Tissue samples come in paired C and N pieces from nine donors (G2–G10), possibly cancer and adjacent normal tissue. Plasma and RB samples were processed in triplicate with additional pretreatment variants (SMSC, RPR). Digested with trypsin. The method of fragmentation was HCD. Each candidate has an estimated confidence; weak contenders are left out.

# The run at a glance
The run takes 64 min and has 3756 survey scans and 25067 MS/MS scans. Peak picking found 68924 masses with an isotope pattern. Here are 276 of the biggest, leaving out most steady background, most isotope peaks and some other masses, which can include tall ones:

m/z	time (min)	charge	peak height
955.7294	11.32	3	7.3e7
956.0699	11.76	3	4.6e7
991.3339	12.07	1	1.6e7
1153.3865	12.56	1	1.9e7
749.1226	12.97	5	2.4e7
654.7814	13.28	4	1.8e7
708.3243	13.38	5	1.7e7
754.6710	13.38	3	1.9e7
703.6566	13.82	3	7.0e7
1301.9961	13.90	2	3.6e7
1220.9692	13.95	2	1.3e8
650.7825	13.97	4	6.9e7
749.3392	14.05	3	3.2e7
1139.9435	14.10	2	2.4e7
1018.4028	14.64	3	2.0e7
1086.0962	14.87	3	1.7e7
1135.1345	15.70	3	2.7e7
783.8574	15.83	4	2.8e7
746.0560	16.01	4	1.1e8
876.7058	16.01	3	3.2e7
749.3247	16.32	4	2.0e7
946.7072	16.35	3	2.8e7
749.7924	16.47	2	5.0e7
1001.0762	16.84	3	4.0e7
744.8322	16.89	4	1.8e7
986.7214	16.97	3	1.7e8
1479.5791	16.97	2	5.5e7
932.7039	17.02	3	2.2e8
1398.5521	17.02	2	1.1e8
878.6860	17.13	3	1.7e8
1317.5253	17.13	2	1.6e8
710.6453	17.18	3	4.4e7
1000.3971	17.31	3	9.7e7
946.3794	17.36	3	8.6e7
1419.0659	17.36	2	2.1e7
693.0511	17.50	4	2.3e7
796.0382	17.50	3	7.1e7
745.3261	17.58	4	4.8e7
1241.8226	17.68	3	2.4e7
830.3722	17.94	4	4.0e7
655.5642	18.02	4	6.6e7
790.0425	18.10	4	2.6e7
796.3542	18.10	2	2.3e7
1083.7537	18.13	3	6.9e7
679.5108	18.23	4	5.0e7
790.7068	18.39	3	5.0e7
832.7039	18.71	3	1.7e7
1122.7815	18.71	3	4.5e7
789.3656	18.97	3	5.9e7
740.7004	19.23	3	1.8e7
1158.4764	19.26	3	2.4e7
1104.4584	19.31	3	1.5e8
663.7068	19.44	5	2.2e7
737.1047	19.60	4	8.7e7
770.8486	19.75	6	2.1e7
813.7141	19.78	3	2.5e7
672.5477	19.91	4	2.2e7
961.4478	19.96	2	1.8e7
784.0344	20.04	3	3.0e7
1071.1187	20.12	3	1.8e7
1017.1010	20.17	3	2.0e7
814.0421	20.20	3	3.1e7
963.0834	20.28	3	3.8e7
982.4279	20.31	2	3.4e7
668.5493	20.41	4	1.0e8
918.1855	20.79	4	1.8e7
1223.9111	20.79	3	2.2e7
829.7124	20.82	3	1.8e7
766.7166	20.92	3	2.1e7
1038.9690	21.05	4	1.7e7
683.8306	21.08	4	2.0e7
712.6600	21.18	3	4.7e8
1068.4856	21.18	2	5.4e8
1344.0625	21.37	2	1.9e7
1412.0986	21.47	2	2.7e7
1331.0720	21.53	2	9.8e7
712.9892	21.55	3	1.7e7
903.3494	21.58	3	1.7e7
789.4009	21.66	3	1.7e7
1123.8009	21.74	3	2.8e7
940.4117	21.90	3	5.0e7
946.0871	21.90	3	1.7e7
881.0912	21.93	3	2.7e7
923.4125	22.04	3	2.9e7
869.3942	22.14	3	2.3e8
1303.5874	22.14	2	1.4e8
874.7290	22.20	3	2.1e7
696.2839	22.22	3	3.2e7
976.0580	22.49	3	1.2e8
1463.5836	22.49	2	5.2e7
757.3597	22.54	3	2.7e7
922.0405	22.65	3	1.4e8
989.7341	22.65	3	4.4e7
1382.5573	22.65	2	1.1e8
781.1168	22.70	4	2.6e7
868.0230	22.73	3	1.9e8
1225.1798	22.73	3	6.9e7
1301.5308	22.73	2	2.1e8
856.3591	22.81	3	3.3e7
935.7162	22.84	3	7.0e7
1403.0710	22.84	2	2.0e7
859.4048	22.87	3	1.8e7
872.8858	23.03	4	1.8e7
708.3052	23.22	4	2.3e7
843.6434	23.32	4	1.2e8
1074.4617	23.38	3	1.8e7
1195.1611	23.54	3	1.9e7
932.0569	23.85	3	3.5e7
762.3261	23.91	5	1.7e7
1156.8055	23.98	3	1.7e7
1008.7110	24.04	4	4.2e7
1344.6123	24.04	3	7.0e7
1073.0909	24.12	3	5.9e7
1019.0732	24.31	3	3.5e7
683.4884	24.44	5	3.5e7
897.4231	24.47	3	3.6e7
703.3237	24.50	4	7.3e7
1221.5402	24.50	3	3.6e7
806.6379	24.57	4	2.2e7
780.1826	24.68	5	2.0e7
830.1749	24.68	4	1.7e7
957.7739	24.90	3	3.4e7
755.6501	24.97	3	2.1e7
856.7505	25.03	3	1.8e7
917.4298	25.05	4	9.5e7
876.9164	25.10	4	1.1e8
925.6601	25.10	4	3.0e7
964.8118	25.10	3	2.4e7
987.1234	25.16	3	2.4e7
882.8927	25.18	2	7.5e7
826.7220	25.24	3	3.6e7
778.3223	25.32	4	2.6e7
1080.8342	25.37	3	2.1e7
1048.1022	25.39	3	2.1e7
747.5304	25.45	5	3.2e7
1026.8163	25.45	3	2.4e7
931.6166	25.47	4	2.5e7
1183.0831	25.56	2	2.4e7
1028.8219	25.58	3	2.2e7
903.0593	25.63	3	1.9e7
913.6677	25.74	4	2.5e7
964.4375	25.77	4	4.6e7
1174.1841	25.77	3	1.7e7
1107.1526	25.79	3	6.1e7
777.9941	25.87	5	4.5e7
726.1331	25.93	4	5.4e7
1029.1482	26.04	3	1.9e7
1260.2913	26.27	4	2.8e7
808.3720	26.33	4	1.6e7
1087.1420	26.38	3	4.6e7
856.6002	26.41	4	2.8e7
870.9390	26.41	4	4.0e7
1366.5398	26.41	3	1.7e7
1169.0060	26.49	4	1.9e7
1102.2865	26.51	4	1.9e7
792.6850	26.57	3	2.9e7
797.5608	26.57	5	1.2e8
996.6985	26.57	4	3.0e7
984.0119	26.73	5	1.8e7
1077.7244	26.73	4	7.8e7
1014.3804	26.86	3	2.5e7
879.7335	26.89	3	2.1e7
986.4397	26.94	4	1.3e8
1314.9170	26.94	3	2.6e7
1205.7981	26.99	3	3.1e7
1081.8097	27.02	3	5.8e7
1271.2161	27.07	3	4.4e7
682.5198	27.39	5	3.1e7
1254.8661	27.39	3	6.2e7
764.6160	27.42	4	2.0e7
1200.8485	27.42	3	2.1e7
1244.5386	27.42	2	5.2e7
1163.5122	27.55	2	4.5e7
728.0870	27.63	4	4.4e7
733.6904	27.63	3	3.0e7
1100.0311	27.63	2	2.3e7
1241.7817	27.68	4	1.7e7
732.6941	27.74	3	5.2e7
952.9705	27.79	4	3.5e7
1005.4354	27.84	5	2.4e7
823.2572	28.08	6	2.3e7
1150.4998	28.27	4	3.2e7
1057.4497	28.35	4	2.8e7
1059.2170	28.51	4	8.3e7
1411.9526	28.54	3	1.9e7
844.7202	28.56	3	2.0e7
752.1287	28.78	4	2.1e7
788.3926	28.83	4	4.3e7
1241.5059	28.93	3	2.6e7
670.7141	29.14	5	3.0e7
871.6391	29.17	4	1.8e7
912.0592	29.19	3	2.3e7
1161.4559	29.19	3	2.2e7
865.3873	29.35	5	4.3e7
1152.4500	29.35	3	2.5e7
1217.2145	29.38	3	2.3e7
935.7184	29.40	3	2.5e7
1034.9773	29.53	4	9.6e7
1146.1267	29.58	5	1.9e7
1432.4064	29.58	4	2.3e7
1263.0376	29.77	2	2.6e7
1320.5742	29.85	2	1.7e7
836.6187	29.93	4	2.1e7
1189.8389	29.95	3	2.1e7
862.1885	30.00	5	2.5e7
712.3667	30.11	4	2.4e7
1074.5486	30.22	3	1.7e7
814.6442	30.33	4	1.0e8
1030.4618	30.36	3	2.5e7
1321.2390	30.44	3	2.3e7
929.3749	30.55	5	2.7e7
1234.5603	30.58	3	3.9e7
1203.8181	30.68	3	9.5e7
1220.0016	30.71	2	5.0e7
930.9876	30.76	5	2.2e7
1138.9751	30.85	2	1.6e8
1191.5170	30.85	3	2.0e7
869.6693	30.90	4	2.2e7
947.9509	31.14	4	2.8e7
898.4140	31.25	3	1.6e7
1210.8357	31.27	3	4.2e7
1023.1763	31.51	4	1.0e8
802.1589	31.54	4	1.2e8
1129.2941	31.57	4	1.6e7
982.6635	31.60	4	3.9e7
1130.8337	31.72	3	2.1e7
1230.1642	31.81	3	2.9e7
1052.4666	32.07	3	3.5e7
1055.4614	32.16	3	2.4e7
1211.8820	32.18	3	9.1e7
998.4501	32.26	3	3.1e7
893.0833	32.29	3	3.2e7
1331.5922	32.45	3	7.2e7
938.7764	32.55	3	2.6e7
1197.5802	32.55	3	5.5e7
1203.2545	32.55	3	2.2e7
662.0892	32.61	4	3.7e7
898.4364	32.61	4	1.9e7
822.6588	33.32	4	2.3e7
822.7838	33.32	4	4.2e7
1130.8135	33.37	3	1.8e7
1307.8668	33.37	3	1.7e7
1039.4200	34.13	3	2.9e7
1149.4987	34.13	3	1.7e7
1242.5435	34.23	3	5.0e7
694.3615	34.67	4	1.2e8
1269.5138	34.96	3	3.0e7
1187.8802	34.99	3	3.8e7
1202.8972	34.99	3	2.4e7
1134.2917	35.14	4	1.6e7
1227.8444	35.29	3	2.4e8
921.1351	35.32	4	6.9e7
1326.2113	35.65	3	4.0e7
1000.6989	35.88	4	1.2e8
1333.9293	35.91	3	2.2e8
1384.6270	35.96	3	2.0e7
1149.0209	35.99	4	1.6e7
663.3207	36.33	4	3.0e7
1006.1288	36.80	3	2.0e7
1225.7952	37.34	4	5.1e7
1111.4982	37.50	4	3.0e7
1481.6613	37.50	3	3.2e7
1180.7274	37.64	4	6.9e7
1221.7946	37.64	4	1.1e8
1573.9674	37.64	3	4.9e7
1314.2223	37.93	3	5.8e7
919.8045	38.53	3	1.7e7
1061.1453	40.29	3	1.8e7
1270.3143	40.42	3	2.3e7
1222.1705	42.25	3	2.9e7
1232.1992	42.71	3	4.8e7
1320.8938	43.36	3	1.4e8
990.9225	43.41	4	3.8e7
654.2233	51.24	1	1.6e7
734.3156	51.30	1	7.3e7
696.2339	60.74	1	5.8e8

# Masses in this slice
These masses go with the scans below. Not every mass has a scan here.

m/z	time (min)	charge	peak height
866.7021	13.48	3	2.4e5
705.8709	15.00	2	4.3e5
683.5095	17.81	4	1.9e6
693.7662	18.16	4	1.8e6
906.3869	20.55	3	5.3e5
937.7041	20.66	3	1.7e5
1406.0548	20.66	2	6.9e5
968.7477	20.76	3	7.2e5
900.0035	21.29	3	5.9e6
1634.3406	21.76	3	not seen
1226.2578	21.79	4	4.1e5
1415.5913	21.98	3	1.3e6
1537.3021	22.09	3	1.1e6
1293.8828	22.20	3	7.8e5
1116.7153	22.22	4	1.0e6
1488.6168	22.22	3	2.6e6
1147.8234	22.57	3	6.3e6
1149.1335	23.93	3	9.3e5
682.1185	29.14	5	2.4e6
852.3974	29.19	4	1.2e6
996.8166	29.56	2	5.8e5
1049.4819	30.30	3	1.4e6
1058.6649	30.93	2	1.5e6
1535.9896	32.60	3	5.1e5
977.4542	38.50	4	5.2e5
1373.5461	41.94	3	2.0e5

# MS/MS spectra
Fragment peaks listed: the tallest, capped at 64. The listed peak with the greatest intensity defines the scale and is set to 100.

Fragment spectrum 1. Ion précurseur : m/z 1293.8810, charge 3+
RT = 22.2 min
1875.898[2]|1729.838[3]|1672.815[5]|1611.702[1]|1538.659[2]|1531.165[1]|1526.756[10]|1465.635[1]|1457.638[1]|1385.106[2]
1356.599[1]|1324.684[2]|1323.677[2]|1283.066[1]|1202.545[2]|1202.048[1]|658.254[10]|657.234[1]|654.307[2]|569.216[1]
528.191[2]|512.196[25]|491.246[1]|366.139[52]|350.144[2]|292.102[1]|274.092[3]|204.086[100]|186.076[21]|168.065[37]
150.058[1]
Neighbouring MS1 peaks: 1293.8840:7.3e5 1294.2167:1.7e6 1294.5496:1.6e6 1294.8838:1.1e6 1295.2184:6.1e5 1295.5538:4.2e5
Peaks accounted for:
mz,ion
491.246,y4
654.307,y5 +Y
168.065,HexNAc-2H2O oxonium
186.076,HexNAc-H2O oxonium
204.086,HexNAc oxonium
366.139,HexHexNAc oxonium
528.191,Hex2HexNAc oxonium
1323.677,Y0
1526.756,Y1
1729.838,Y2
1324.684,Y0 iso1
Suggested sequence: IVNETLYENTK plus an N-glycan near 2556 Da; its composition is open (confidence 0.90)

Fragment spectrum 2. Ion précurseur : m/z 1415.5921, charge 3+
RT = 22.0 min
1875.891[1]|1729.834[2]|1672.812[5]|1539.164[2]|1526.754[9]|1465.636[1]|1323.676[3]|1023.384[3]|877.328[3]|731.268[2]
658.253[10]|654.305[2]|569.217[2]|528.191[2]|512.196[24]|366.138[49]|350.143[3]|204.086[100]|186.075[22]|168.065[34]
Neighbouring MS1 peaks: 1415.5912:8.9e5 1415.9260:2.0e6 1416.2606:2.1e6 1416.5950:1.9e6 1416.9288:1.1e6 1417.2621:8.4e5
Peaks accounted for: no ion series assigned
Suggested sequence: none found

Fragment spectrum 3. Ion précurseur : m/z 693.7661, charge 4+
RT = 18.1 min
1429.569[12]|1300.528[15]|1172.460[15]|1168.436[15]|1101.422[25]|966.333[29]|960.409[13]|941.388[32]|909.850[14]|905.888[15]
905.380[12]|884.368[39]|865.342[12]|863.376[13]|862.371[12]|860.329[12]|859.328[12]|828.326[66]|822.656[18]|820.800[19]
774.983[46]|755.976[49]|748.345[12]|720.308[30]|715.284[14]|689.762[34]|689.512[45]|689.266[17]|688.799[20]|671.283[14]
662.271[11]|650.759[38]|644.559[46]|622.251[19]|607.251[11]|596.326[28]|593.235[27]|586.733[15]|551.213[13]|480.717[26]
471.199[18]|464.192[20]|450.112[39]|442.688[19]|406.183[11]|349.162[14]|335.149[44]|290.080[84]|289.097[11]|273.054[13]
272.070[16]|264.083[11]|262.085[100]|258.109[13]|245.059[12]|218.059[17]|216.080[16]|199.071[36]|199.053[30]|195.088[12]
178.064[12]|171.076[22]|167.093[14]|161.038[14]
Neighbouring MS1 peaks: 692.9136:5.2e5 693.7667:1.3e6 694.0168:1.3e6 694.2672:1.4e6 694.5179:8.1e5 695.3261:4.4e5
Peaks accounted for:
mz,ion
335.149,y2 +C[Carbamidomethyl]R
464.192,y3 +E
593.235,y4 +E
884.368,y6 +PH[Carbamidomethyl]
442.688,y6^2
941.388,y7 +G
471.199,y7^2
1101.422,y8 +C[Carbamidomethyl]
551.213,y8^2
1172.460,y9 +A
586.733,y9^2
622.251,y10^2 +A
650.759,y11^2 +G
1429.569,y12 +E
715.284,y12^2
859.328,y14^2 +C[Carbamidomethyl]Q
909.850,y15^2 +T
755.976,y20^3
774.983,y21^3 +G
828.326,y22^3 +C[Carbamidomethyl]
290.080,b2 +C[Carbamidomethyl]E
450.112,b3 +C[Carbamidomethyl]
272.070,b2-18
262.085,a2
689.266,precursor-18^4
689.512,precursor-17^4
167.093,int. GH-28
195.088,int. GH
218.059,int. C[Carbamidomethyl]G
258.109,int. QE
289.097,int. C[Carbamidomethyl]Q
349.162,int. GPH[Carbamidomethyl]
689.762,precursor-17^4 iso1
Suggested sequence: C[Carbamidomethyl]EC[Carbamidomethyl]GPGGHVTC[Carbamidomethyl]QEGAAC[Carbamidomethyl]GPH[Carbamidomethyl]EEC[Carbamidomethyl]R (confidence 0.70); else other (confidence 0.30)

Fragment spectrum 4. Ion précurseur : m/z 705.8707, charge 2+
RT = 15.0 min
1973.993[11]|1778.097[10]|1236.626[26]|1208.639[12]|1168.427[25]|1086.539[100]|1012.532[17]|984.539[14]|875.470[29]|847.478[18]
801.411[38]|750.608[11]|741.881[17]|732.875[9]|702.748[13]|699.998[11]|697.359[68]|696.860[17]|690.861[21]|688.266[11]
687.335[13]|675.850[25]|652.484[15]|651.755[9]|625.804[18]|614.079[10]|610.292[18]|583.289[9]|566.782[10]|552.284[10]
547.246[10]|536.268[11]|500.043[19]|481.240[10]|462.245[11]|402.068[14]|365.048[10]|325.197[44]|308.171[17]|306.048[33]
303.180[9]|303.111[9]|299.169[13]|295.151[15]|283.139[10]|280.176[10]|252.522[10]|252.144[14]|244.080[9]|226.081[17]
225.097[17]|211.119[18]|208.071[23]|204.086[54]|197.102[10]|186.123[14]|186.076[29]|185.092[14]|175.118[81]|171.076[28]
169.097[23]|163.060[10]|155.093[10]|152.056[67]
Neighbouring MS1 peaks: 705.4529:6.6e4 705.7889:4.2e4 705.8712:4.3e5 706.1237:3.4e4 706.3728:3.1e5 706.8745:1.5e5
Peaks accounted for:
mz,ion
175.118,y1 +R
536.268,y4 +HSH
801.411,y7 +PPA
1086.539,y10 +PTS
169.097,b2 +PA
325.197,b3 +R
875.470,b9
1012.532,b10 +H
1236.626,b12 +SH
295.151,y2-17
687.335,y6-17
308.171,b3-17
847.478,a9
984.539,a10
696.860,precursor-18^2
697.359,precursor-17^2
Suggested sequence: PARPTSPPAHSHR (confidence 0.99)

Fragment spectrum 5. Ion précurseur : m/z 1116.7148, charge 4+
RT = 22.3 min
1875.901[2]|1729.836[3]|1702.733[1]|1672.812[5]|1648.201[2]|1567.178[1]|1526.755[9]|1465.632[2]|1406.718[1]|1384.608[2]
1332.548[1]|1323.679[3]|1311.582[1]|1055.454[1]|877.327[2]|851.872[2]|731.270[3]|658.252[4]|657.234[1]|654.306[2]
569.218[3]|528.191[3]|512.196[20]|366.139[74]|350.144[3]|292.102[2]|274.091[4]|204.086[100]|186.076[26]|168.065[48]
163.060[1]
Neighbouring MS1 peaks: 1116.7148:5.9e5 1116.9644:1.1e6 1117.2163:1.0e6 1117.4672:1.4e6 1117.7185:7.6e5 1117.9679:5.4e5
Peaks accounted for: no ion series assigned
Suggested sequence: unknown

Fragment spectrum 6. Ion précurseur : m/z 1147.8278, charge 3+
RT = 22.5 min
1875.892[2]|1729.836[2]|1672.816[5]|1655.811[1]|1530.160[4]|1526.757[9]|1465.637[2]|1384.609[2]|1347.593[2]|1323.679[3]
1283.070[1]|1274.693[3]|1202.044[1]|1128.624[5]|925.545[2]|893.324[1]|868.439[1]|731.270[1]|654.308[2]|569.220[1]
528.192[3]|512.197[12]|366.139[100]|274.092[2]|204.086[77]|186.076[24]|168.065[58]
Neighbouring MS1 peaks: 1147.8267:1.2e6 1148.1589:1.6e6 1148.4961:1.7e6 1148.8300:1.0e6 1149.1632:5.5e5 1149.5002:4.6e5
Peaks accounted for:
mz,ion
654.308,y5
868.439,y7 +TL
168.065,HexNAc-2H2O oxonium
186.076,HexNAc-H2O oxonium
204.086,HexNAc oxonium
366.139,HexHexNAc oxonium
512.197,HexHexNAcFuc oxonium
528.192,Hex2HexNAc oxonium
1323.679,Y0
1526.757,Y1
1672.816,Y1+Fuc
1729.836,Y2
1875.892,Y2+Fuc
Suggested sequence: IVNETLYENTK carrying about 2118 Da of N-glycan of unsettled composition (confidence 0.90)

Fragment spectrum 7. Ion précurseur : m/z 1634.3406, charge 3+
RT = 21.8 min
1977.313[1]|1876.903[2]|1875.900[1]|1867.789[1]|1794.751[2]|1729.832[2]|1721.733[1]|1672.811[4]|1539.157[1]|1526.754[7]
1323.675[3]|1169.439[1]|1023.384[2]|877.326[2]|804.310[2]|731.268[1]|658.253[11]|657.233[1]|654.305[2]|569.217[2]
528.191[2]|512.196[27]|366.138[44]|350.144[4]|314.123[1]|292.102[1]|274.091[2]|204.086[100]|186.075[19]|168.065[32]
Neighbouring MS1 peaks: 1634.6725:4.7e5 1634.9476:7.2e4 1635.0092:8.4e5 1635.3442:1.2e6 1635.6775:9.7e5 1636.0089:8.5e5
Peaks accounted for: no ion series assigned
Suggested sequence: no confident match

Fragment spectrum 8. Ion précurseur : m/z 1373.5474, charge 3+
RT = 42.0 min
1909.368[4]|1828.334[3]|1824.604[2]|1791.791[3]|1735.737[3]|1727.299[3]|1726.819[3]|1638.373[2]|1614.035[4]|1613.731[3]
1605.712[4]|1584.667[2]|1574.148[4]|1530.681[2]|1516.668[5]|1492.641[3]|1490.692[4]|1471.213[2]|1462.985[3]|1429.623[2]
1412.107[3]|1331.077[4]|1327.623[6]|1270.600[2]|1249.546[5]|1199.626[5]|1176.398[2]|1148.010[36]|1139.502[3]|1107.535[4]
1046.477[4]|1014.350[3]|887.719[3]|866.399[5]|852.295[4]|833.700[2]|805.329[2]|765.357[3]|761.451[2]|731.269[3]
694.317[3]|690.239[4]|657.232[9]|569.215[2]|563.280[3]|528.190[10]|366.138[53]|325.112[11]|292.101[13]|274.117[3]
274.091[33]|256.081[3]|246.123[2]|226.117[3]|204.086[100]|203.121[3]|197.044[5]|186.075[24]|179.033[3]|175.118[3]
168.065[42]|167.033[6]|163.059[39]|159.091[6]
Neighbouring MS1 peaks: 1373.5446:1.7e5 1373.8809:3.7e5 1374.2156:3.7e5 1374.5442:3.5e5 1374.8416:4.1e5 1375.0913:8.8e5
Peaks accounted for:
mz,ion
175.118,y1 +R
246.123,y4^2 +MAN
805.329,b6
1429.623,b11
1530.681,b12 +T
1107.535,y10-17
1270.600,y11-17
1584.667,b13-17
203.121,a2
168.065,HexNAc-2H2O oxonium
186.075,HexNAc-H2O oxonium
204.086,HexNAc oxonium
366.138,HexHexNAc oxonium
528.190,Hex2HexNAc oxonium
1046.477,Y0^2
1148.010,Y1^2
1249.546,Y2^2
1492.641,Y5^2
274.117,int. SW
159.091,imm(W)
Suggested sequence: VMSWWDYGYQITAMANR carrying about 2027 Da of N-glycan of unsettled composition (confidence 0.90)

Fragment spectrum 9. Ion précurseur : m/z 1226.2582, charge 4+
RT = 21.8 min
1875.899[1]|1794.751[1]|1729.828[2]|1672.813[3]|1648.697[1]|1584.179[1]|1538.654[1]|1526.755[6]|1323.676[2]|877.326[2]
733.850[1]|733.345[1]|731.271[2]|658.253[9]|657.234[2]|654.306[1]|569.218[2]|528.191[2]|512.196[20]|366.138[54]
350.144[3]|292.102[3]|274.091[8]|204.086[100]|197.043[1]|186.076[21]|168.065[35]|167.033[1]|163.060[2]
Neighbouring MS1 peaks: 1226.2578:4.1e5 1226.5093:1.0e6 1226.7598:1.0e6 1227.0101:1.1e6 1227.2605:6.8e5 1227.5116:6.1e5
Peaks accounted for: no ion series assigned
Suggested sequence: unidentified

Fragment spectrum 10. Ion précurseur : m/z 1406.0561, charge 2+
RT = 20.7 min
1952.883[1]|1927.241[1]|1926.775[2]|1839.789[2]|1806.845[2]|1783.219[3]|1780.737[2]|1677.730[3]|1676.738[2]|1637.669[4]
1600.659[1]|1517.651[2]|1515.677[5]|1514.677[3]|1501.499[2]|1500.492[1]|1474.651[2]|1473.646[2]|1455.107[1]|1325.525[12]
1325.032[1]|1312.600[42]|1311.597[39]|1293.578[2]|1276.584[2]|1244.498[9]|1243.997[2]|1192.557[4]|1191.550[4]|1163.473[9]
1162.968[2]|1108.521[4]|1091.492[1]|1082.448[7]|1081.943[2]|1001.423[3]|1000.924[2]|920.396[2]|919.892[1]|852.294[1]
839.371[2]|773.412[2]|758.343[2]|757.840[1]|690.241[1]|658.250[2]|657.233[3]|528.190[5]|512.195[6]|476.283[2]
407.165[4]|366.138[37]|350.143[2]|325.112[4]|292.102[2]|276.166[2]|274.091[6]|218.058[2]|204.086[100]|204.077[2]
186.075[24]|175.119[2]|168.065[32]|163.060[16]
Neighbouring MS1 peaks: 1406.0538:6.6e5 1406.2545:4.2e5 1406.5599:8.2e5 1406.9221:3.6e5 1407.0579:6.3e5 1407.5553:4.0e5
Peaks accounted for:
mz,ion
175.119,y1 +R
276.166,y2 +T
476.283,y4 +TV
218.058,b2 +GC[Carbamidomethyl]
168.065,HexNAc-2H2O oxonium
186.075,HexNAc-H2O oxonium
204.086,HexNAc oxonium
366.138,HexHexNAc oxonium
528.190,Hex2HexNAc oxonium
757.840,Y2^2
919.892,Y4^2
1000.924,Y5^2
1108.521,Y0
1311.597,Y1
1514.677,Y2
1676.738,Y3
758.343,Y2^2 iso1
920.396,Y4^2 iso1
1001.423,Y5^2 iso1
1312.600,Y1 iso1
1515.677,Y2 iso1
Suggested sequence: GC[Carbamidomethyl]MANVTVTR, glycosylated (about 1703 Da of glycan, composition uncertain) (confidence 0.90)

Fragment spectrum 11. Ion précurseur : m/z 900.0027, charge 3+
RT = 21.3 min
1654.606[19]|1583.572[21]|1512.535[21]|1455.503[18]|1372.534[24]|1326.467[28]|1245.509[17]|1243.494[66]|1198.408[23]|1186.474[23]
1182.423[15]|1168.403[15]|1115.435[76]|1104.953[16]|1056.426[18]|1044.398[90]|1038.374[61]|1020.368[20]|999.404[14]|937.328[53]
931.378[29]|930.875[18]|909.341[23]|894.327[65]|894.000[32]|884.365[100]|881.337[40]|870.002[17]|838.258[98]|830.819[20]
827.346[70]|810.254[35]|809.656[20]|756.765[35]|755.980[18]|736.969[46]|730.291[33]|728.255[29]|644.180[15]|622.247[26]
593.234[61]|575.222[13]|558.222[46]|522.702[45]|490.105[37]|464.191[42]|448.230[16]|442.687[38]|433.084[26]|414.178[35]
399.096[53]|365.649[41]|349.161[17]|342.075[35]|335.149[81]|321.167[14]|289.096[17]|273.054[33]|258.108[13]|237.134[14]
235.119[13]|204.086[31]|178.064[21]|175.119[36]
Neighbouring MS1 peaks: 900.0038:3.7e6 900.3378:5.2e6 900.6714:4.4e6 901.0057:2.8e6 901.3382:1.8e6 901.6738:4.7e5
Peaks accounted for:
mz,ion
175.119,y1 +R
335.149,y2 +C[Carbamidomethyl]
464.191,y3 +E
593.234,y4 +E
730.291,y5 +H
365.649,y5^2
827.346,y6 +P
414.178,y6^2
884.365,y7 +G
442.687,y7^2
1044.398,y8 +C[Carbamidomethyl]
522.702,y8^2
1115.435,y9 +A
558.222,y9^2
1186.474,y10 +A
1243.494,y11 +G
622.247,y11^2
1372.534,y12 +E
830.819,y14^2 +C[Carbamidomethyl]Q
881.337,y15^2 +T
930.875,y16^2 +V
999.404,y17^2 +H
1056.426,y19^2 +GG
1104.953,y20^2 +P
755.980,y21^3 +G
273.054,b2 +C[Pyro-carbamidomethyl]E
433.084,b3 +C[Carbamidomethyl]
490.105,b4 +G
644.180,b6 +PG
838.258,b8 +GH
937.328,b9 +V
1038.374,b10 +T
1198.408,b11 +C[Carbamidomethyl]
1326.467,b12 +Q
1455.503,b13 +E
728.255,b13^2
1512.535,b14 +G
756.765,b14^2
1583.572,b15 +A
1654.606,b16 +A
1182.423,b22^2
575.222,y4-18
1020.368,b10-18
894.000,precursor-18^3
894.327,precursor-17^3
235.119,int. PH
237.134,int. HV
258.108,int. QE
289.096,int. C[Carbamidomethyl]Q
349.161,int. PGGH
448.230,int. PGGHV
931.378,y16^2 iso1
Suggested sequence: C[Pyro-carbamidomethyl]EC[Carbamidomethyl]GPGGHVTC[Carbamidomethyl]QEGAAC[Carbamidomethyl]GPHEEC[Carbamidomethyl]R (confidence 0.75); else other (confidence 0.25)

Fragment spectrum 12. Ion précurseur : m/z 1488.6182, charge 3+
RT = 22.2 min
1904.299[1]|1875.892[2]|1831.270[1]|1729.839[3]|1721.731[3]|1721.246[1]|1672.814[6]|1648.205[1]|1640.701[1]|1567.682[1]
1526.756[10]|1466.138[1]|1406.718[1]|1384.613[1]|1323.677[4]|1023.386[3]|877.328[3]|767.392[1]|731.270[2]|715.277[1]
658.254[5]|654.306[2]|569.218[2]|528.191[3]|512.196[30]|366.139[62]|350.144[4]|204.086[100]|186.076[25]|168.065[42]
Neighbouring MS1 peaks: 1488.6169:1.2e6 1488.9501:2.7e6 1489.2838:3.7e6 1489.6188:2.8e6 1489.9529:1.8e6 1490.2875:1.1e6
Peaks accounted for:
mz,ion
654.306,y5
767.392,y6 +L
168.065,HexNAc-2H2O oxonium
186.076,HexNAc-H2O oxonium
204.086,HexNAc oxonium
366.139,HexHexNAc oxonium
512.196,HexHexNAcFuc oxonium
528.191,Hex2HexNAc oxonium
1323.677,Y0
1526.756,Y1
1672.814,Y1+Fuc
1729.839,Y2
1875.892,Y2+Fuc
Suggested sequence: IVNETLYENTK plus an N-glycan near 3139 Da; its composition is open, taking the precursor as the M+1 isotope peak (confidence 0.90)

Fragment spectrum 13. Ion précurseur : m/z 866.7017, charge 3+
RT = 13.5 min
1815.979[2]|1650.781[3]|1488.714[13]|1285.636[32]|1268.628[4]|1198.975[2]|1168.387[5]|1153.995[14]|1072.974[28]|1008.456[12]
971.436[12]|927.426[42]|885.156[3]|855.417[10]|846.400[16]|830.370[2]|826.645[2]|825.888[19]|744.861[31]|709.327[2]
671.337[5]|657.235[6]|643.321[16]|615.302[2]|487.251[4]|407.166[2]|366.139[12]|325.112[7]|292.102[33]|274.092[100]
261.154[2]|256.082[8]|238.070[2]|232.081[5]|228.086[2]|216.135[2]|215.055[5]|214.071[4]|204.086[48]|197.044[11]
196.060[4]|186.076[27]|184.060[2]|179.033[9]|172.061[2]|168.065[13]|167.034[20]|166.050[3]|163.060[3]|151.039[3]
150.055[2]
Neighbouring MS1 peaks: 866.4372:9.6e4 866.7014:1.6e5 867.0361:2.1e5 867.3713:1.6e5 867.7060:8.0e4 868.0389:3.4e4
Peaks accounted for: no ion series assigned
Suggested sequence: unknown

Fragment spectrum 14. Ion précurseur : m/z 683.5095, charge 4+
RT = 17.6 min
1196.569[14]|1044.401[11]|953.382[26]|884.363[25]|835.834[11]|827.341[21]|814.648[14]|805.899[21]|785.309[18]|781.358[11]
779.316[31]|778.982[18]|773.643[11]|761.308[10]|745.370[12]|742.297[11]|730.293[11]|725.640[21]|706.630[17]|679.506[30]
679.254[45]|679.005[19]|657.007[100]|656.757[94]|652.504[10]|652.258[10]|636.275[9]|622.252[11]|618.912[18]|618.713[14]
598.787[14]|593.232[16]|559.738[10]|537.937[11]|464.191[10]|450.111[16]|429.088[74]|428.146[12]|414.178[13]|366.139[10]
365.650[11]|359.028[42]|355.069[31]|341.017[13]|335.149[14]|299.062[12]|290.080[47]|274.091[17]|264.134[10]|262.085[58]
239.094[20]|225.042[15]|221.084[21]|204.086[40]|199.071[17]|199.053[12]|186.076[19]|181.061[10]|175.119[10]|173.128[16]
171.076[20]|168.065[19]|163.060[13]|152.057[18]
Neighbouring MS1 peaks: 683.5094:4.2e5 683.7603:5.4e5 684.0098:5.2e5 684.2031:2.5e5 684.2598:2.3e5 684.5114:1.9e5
Peaks accounted for:
mz,ion
175.119,y1 +R
335.149,y2 +C[Carbamidomethyl]
464.191,y3 +E
593.232,y4 +E
730.293,y5 +H
365.650,y5^2
827.341,y6 +P
414.178,y6^2
884.363,y7 +G
1044.401,y8 +C[Carbamidomethyl]
622.252,y11^2 +GAA
742.297,y20^3
761.308,y21^3 +G
814.648,y22^3 +C[Carbamidomethyl]
290.080,b2 +C[Carbamidomethyl]E
450.111,b3 +C[Carbamidomethyl]
262.085,a2
679.005,precursor-18^4
679.254,precursor-17^4
679.506,precursor-17^4 iso1
Suggested sequence: C[Carbamidomethyl]EC[Carbamidomethyl]GP[Oxidation]GGHVTC[Carbamidomethyl]QEGAAC[Carbamidomethyl]GPHEEC[Carbamidomethyl]R (confidence 0.55); else other (confidence 0.45)

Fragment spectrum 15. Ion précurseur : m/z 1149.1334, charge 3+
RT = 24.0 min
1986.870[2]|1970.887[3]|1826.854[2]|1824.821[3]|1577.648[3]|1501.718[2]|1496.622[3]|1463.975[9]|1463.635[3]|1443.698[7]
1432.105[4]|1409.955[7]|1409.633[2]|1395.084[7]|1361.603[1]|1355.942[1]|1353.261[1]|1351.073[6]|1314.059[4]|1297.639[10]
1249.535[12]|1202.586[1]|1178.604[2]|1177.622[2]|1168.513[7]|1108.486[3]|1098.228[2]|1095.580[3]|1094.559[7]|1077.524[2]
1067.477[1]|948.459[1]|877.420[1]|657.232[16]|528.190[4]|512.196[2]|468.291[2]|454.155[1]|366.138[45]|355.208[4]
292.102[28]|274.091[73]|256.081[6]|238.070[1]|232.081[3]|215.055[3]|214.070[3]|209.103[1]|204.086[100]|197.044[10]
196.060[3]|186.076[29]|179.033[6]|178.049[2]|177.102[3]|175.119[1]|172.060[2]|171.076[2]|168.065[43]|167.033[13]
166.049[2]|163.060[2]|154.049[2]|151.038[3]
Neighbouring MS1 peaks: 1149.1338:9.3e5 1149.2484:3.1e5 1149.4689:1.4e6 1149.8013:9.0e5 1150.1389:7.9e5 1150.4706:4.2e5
Peaks accounted for:
mz,ion
355.208,y3 +HAK
468.291,y4 +I
877.420,b7
948.459,b8 +A
168.065,HexNAc-2H2O oxonium
186.076,HexNAc-H2O oxonium
204.086,HexNAc oxonium
274.091,NeuAc-H2O oxonium
292.102,NeuAc oxonium
366.138,HexHexNAc oxonium
512.196,HexHexNAcFuc oxonium
528.190,Hex2HexNAc oxonium
657.232,HexHexNAcNeuAc oxonium
1094.559,Y0
1297.639,Y1
1443.698,Y1+Fuc
1824.821,Y4
1986.870,Y5
209.103,int. HA
Suggested sequence: N[Glycan:HexNAc4Hex5Fuc1NeuAc2]YSYVIHAK (confidence 0.90)

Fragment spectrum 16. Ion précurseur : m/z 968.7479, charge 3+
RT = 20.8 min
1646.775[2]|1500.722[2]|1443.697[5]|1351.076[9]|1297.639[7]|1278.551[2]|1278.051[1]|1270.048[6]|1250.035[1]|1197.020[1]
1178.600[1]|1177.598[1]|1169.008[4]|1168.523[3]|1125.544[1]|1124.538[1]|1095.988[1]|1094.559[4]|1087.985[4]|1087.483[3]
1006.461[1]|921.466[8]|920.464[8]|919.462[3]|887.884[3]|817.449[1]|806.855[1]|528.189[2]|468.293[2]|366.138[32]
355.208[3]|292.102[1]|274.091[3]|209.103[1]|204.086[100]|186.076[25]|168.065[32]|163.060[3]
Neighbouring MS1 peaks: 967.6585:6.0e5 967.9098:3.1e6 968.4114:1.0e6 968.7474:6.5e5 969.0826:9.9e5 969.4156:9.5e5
Peaks accounted for:
mz,ion
355.208,y3 +HAK
468.293,y4 +I
817.449,y7 +SYV
168.065,HexNAc-2H2O oxonium
186.076,HexNAc-H2O oxonium
204.086,HexNAc oxonium
366.138,HexHexNAc oxonium
528.189,Hex2HexNAc oxonium
1094.559,Y0
1297.639,Y1
1443.697,Y1+Fuc
1500.722,Y2
1646.775,Y2+Fuc
209.103,int. HA
Suggested sequence: NYSYVIHAK plus an N-glycan near 1810 Da; its composition is open (confidence 0.90)

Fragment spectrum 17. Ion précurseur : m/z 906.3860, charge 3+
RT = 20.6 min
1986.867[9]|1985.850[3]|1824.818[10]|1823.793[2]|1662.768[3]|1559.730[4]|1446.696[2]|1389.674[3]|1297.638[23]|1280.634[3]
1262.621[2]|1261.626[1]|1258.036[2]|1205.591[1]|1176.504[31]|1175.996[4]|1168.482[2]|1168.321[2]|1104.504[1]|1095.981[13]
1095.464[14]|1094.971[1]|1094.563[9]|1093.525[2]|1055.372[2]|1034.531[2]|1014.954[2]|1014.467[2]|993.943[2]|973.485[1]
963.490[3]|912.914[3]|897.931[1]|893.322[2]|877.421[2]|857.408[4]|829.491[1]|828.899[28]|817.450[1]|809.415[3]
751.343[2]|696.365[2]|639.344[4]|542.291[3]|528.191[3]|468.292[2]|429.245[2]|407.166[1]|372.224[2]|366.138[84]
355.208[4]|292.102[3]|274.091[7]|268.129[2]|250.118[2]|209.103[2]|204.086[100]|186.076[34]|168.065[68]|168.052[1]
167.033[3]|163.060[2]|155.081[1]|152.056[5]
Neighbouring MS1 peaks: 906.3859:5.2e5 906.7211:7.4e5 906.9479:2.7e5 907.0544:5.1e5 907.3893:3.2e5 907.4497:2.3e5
Peaks accounted for:
mz,ion
355.208,y3 +HAK
468.292,y4 +I
817.450,y7 +SYV
877.421,b7
963.490,y8-17
250.118,a2
168.065,HexNAc-2H2O oxonium
186.076,HexNAc-H2O oxonium
204.086,HexNAc oxonium
366.138,HexHexNAc oxonium
528.191,Hex2HexNAc oxonium
912.914,Y4^2
993.943,Y5^2
1094.563,Y0
1297.638,Y1
1662.768,Y3
1824.818,Y4
1986.867,Y5
209.103,int. HA
Suggested sequence: NYSYVIHAK plus an N-glycan near 1623 Da; its composition is open (confidence 0.90)

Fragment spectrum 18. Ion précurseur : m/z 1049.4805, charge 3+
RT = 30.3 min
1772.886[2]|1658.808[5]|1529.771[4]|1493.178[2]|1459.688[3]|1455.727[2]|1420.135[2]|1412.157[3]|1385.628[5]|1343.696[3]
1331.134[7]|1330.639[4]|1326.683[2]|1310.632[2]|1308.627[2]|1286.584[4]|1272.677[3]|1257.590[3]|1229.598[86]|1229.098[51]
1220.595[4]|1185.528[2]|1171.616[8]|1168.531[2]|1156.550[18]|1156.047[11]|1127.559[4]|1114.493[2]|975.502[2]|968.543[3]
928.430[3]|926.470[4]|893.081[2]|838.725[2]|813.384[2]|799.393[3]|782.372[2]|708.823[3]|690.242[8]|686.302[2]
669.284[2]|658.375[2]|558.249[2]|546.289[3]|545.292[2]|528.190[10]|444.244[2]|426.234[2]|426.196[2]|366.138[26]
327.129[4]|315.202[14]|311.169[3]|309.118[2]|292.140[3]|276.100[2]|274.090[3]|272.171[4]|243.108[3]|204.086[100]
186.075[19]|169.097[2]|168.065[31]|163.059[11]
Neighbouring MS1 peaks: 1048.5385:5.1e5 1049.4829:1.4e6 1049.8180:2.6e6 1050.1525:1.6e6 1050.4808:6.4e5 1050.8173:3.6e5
Peaks accounted for:
mz,ion
315.202,y3 +PAK
444.244,y4 +E
545.292,y5 +T
658.375,y6 +L
968.543,y9 +PVN
1326.683,y13
1455.727,y14 +E
558.249,b6
686.302,b7 +Q
799.393,b8 +I
928.430,b9 +E
1114.493,b11 +GE
1185.528,b12 +A
1286.584,b13 +T
426.234,y4-18
327.129,b4-18
426.196,b5-18
669.284,b7-17
782.372,b8-17
168.065,HexNAc-2H2O oxonium
186.075,HexNAc-H2O oxonium
204.086,HexNAc oxonium
366.138,HexHexNAc oxonium
528.190,Hex2HexNAc oxonium
1127.559,Y0^2
1229.098,Y1^2
1330.639,Y2^2
169.097,int. PA
243.108,int. NQ
311.169,int. PVN
1229.598,Y1^2 iso1
1331.134,Y2^2 iso1
Suggested sequence: ADGTVNQIEGEATPVNLTEPAK plus an N-glycan near 892 Da; its composition is open (confidence 0.90)

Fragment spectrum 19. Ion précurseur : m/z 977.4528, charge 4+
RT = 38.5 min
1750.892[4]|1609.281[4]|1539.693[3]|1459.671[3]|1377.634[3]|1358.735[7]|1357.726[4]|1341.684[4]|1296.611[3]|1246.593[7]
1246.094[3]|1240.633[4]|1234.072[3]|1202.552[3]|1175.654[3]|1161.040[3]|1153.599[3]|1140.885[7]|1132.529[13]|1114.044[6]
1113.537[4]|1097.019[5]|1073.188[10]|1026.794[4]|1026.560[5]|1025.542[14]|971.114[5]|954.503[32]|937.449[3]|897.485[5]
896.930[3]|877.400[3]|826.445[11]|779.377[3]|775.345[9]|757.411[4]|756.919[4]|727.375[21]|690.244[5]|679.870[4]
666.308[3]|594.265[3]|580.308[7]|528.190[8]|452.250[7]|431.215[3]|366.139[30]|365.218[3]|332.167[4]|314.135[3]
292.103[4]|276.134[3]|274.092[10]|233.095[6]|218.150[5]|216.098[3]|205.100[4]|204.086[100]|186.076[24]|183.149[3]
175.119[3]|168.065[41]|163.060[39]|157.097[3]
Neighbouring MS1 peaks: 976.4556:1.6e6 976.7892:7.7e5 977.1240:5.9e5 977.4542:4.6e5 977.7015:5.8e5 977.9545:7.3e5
Peaks accounted for:
mz,ion
218.150,y2 +AK
365.218,y3 +F
452.250,y4 +S
580.308,y5 +Q
727.375,y6 +F
826.445,y7 +V
897.485,y8 +A
954.503,y9 +G
1025.542,y10 +A
1153.599,y11 +Q
1240.633,y12 +S
1341.684,y13 +T
431.215,b4
775.345,b7 +SQE
1459.671,b13
314.135,b3-18
168.065,HexNAc-2H2O oxonium
186.076,HexNAc-H2O oxonium
204.086,HexNAc oxonium
366.139,HexHexNAc oxonium
528.190,Hex2HexNAc oxonium
1073.188,Y1^3
1140.885,Y2^3
1609.281,Y1^2
216.098,int. SQ
276.134,int. FQ
Suggested sequence: GHHVSQEPWNSSITLTSQAGAVFQSFAK plus an N-glycan near 892 Da; its composition is open (confidence 0.90)

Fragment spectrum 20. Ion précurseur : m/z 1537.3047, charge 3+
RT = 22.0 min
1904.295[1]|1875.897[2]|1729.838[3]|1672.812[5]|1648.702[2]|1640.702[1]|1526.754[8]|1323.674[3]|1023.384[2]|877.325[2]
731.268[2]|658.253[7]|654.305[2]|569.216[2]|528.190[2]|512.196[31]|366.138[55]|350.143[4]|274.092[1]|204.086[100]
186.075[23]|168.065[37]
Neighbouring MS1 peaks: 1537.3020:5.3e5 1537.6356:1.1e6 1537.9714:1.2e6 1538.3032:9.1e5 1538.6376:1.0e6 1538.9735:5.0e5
Peaks accounted for: no ion series assigned
Suggested sequence: unknown

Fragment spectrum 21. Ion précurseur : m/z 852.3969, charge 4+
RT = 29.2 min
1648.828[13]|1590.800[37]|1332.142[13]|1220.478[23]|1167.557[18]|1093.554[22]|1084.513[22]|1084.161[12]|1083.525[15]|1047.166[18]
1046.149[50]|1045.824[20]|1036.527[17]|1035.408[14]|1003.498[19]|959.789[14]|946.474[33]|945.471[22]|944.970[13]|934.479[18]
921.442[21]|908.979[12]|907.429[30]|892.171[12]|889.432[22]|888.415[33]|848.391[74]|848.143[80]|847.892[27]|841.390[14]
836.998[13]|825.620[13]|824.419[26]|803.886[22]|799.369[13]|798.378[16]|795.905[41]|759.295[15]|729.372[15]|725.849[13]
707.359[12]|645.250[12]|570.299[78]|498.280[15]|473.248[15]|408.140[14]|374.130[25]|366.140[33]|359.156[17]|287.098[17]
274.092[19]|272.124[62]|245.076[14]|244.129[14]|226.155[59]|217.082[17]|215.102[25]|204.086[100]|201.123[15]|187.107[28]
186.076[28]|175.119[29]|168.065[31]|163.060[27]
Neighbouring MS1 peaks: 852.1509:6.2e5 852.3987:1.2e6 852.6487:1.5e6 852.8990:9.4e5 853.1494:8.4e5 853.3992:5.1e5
Peaks accounted for:
mz,ion
175.119,y1 +R
473.248,y4 +PSN
570.299,y5 +P
707.359,y6 +H
944.970,y17^2
1093.554,y20^2 +PSL
729.372,y20^3
921.442,y25^3
245.076,b2 +DE
408.140,b3 +Y
759.295,b6 +VHD
1035.408,b8 +FE
1220.478,b10 +GQ
1036.527,y19-17^2
217.082,a2
847.892,precursor-17^4
848.143,precursor-17^4 iso1
848.391,precursor-17^4 iso2
945.471,y17^2 iso1
Suggested sequence: DEYVHDFEGQPSLSTEGHSIQTIQHPPSNR at M+1 (confidence 0.85); else other (confidence 0.15)

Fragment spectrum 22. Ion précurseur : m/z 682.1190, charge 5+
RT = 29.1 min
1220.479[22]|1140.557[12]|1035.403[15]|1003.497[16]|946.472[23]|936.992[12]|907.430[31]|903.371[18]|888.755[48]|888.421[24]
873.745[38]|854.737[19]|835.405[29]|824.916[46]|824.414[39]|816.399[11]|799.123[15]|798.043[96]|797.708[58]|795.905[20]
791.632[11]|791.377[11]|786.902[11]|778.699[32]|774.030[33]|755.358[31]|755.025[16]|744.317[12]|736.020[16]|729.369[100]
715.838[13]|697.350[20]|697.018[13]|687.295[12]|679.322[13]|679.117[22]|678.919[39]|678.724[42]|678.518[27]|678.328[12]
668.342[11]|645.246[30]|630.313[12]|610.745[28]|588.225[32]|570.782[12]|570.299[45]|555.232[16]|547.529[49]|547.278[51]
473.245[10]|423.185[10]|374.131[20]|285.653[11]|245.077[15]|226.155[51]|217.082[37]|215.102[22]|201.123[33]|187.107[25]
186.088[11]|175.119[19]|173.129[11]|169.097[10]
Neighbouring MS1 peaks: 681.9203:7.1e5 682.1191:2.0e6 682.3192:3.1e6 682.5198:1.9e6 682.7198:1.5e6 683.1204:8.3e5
Peaks accounted for:
mz,ion
175.119,y1 +R
473.245,y4 +PSN
570.299,y5 +P
285.653,y5^2
630.313,y17^3
697.018,y19^3 +SL
729.369,y20^3 +P
245.077,b2 +DE
1035.403,b8
1220.479,b10 +GQ
610.745,b10^2
217.082,a2
678.518,precursor-17^5
678.724,precursor-17^5 iso1
678.919,precursor-17^5 iso2
679.117,precursor-17^5 iso3
697.350,y19^3 iso1
Suggested sequence: DEYVHDFEGQPSLSTEGHSIQTIQHPPSNR at M+1 (confidence 0.50); else DEYVHDFEGQPSLSTEGHSIQ[Deamidated]TIQHPPSNR (confidence 0.30); else other (confidence 0.20)
Either deamidation, or the instrument picked a heavier isotope.

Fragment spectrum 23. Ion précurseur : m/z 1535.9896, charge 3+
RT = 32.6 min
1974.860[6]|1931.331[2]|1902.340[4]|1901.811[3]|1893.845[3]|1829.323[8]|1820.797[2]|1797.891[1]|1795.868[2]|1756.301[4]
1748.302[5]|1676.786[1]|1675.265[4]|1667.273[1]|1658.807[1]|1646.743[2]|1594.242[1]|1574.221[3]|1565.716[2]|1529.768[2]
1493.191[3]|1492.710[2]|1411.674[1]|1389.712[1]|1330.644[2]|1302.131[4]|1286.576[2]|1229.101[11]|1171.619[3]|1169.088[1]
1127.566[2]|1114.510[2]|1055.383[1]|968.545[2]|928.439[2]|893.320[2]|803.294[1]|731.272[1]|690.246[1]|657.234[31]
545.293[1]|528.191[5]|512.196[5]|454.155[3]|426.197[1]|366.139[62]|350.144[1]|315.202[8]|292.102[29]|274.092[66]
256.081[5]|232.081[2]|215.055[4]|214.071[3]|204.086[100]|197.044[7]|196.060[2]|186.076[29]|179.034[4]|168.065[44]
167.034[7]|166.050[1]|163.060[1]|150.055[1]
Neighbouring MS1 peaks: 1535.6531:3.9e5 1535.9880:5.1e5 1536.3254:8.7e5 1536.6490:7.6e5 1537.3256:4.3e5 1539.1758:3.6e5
Peaks accounted for:
mz,ion
315.202,y3 +PAK
545.293,y5 +TE
968.545,y9
928.439,b9
1114.510,b11 +GE
1286.576,b13 +AT
426.197,b5-18
168.065,HexNAc-2H2O oxonium
186.076,HexNAc-H2O oxonium
204.086,HexNAc oxonium
274.092,NeuAc-H2O oxonium
292.102,NeuAc oxonium
366.139,HexHexNAc oxonium
512.196,HexHexNAcFuc oxonium
528.191,Hex2HexNAc oxonium
657.234,HexHexNAcNeuAc oxonium
1127.566,Y0^2
1229.101,Y1^2
1302.131,Y1+Fuc^2
1330.644,Y2^2
1411.674,Y3^2
1492.710,Y4^2
Suggested sequence: ADGTVNQIEGEATPVN[Glycan:HexNAc4Hex5Fuc1NeuAc2]LTEPAK at M+1 (confidence 0.90)

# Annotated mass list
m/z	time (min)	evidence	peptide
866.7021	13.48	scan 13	unassigned
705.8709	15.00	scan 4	PARPTSPPAHSHR
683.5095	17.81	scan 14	C[Carbamidomethyl]EC[Carbamidomethyl]GP[Oxidation]GGHVTC[Carbamidomethyl]QEGAAC[Carbamidomethyl]GPHEEC[Carbamidomethyl]R (uncertain)
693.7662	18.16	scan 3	C[Carbamidomethyl]EC[Carbamidomethyl]GPGGHVTC[Carbamidomethyl]QEGAAC[Carbamidomethyl]GPH[Carbamidomethyl]EEC[Carbamidomethyl]R (uncertain)
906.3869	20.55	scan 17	NYSYVIHAK, glycosylated (about 1623 Da of glycan, composition uncertain)
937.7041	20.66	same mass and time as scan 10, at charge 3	GC[Carbamidomethyl]MANVTVTR plus an N-glycan near 1703 Da; its composition is open
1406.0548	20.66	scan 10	GC[Carbamidomethyl]MANVTVTR, glycosylated (about 1703 Da of glycan, composition uncertain)
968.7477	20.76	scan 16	NYSYVIHAK, glycosylated (about 1810 Da of glycan, composition uncertain)
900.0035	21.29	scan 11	C[Pyro-carbamidomethyl]EC[Carbamidomethyl]GPGGHVTC[Carbamidomethyl]QEGAAC[Carbamidomethyl]GPHEEC[Carbamidomethyl]R (uncertain)
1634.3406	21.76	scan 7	unassigned
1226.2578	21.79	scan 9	unassigned
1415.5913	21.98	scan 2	unassigned
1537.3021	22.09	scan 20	unassigned
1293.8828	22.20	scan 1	IVNETLYENTK carrying about 2556 Da of N-glycan of unsettled composition
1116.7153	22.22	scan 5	unassigned
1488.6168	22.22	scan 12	IVNETLYENTK with an N-glycan of about 3139 Da, composition not settled, taking the precursor as the M+1 isotope peak
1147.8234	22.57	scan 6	IVNETLYENTK with an N-glycan of about 2118 Da, composition not settled
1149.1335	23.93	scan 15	N[Glycan:HexNAc4Hex5Fuc1NeuAc2]YSYVIHAK
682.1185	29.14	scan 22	DEYVHDFEGQPSLSTEGHSIQTIQHPPSNR at M+1 (uncertain)
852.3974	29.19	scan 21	DEYVHDFEGQPSLSTEGHSIQTIQHPPSNR at M+1
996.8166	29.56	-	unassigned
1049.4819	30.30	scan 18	ADGTVNQIEGEATPVNLTEPAK carrying about 892 Da of N-glycan of unsettled composition
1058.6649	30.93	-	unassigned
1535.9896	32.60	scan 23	ADGTVNQIEGEATPVN[Glycan:HexNAc4Hex5Fuc1NeuAc2]LTEPAK at M+1
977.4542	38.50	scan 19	GHHVSQEPWNSSITLTSQAGAVFQSFAK carrying about 892 Da of N-glycan of unsettled composition
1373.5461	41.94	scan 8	VMSWWDYGYQITAMANR plus an N-glycan near 2027 Da; its composition is open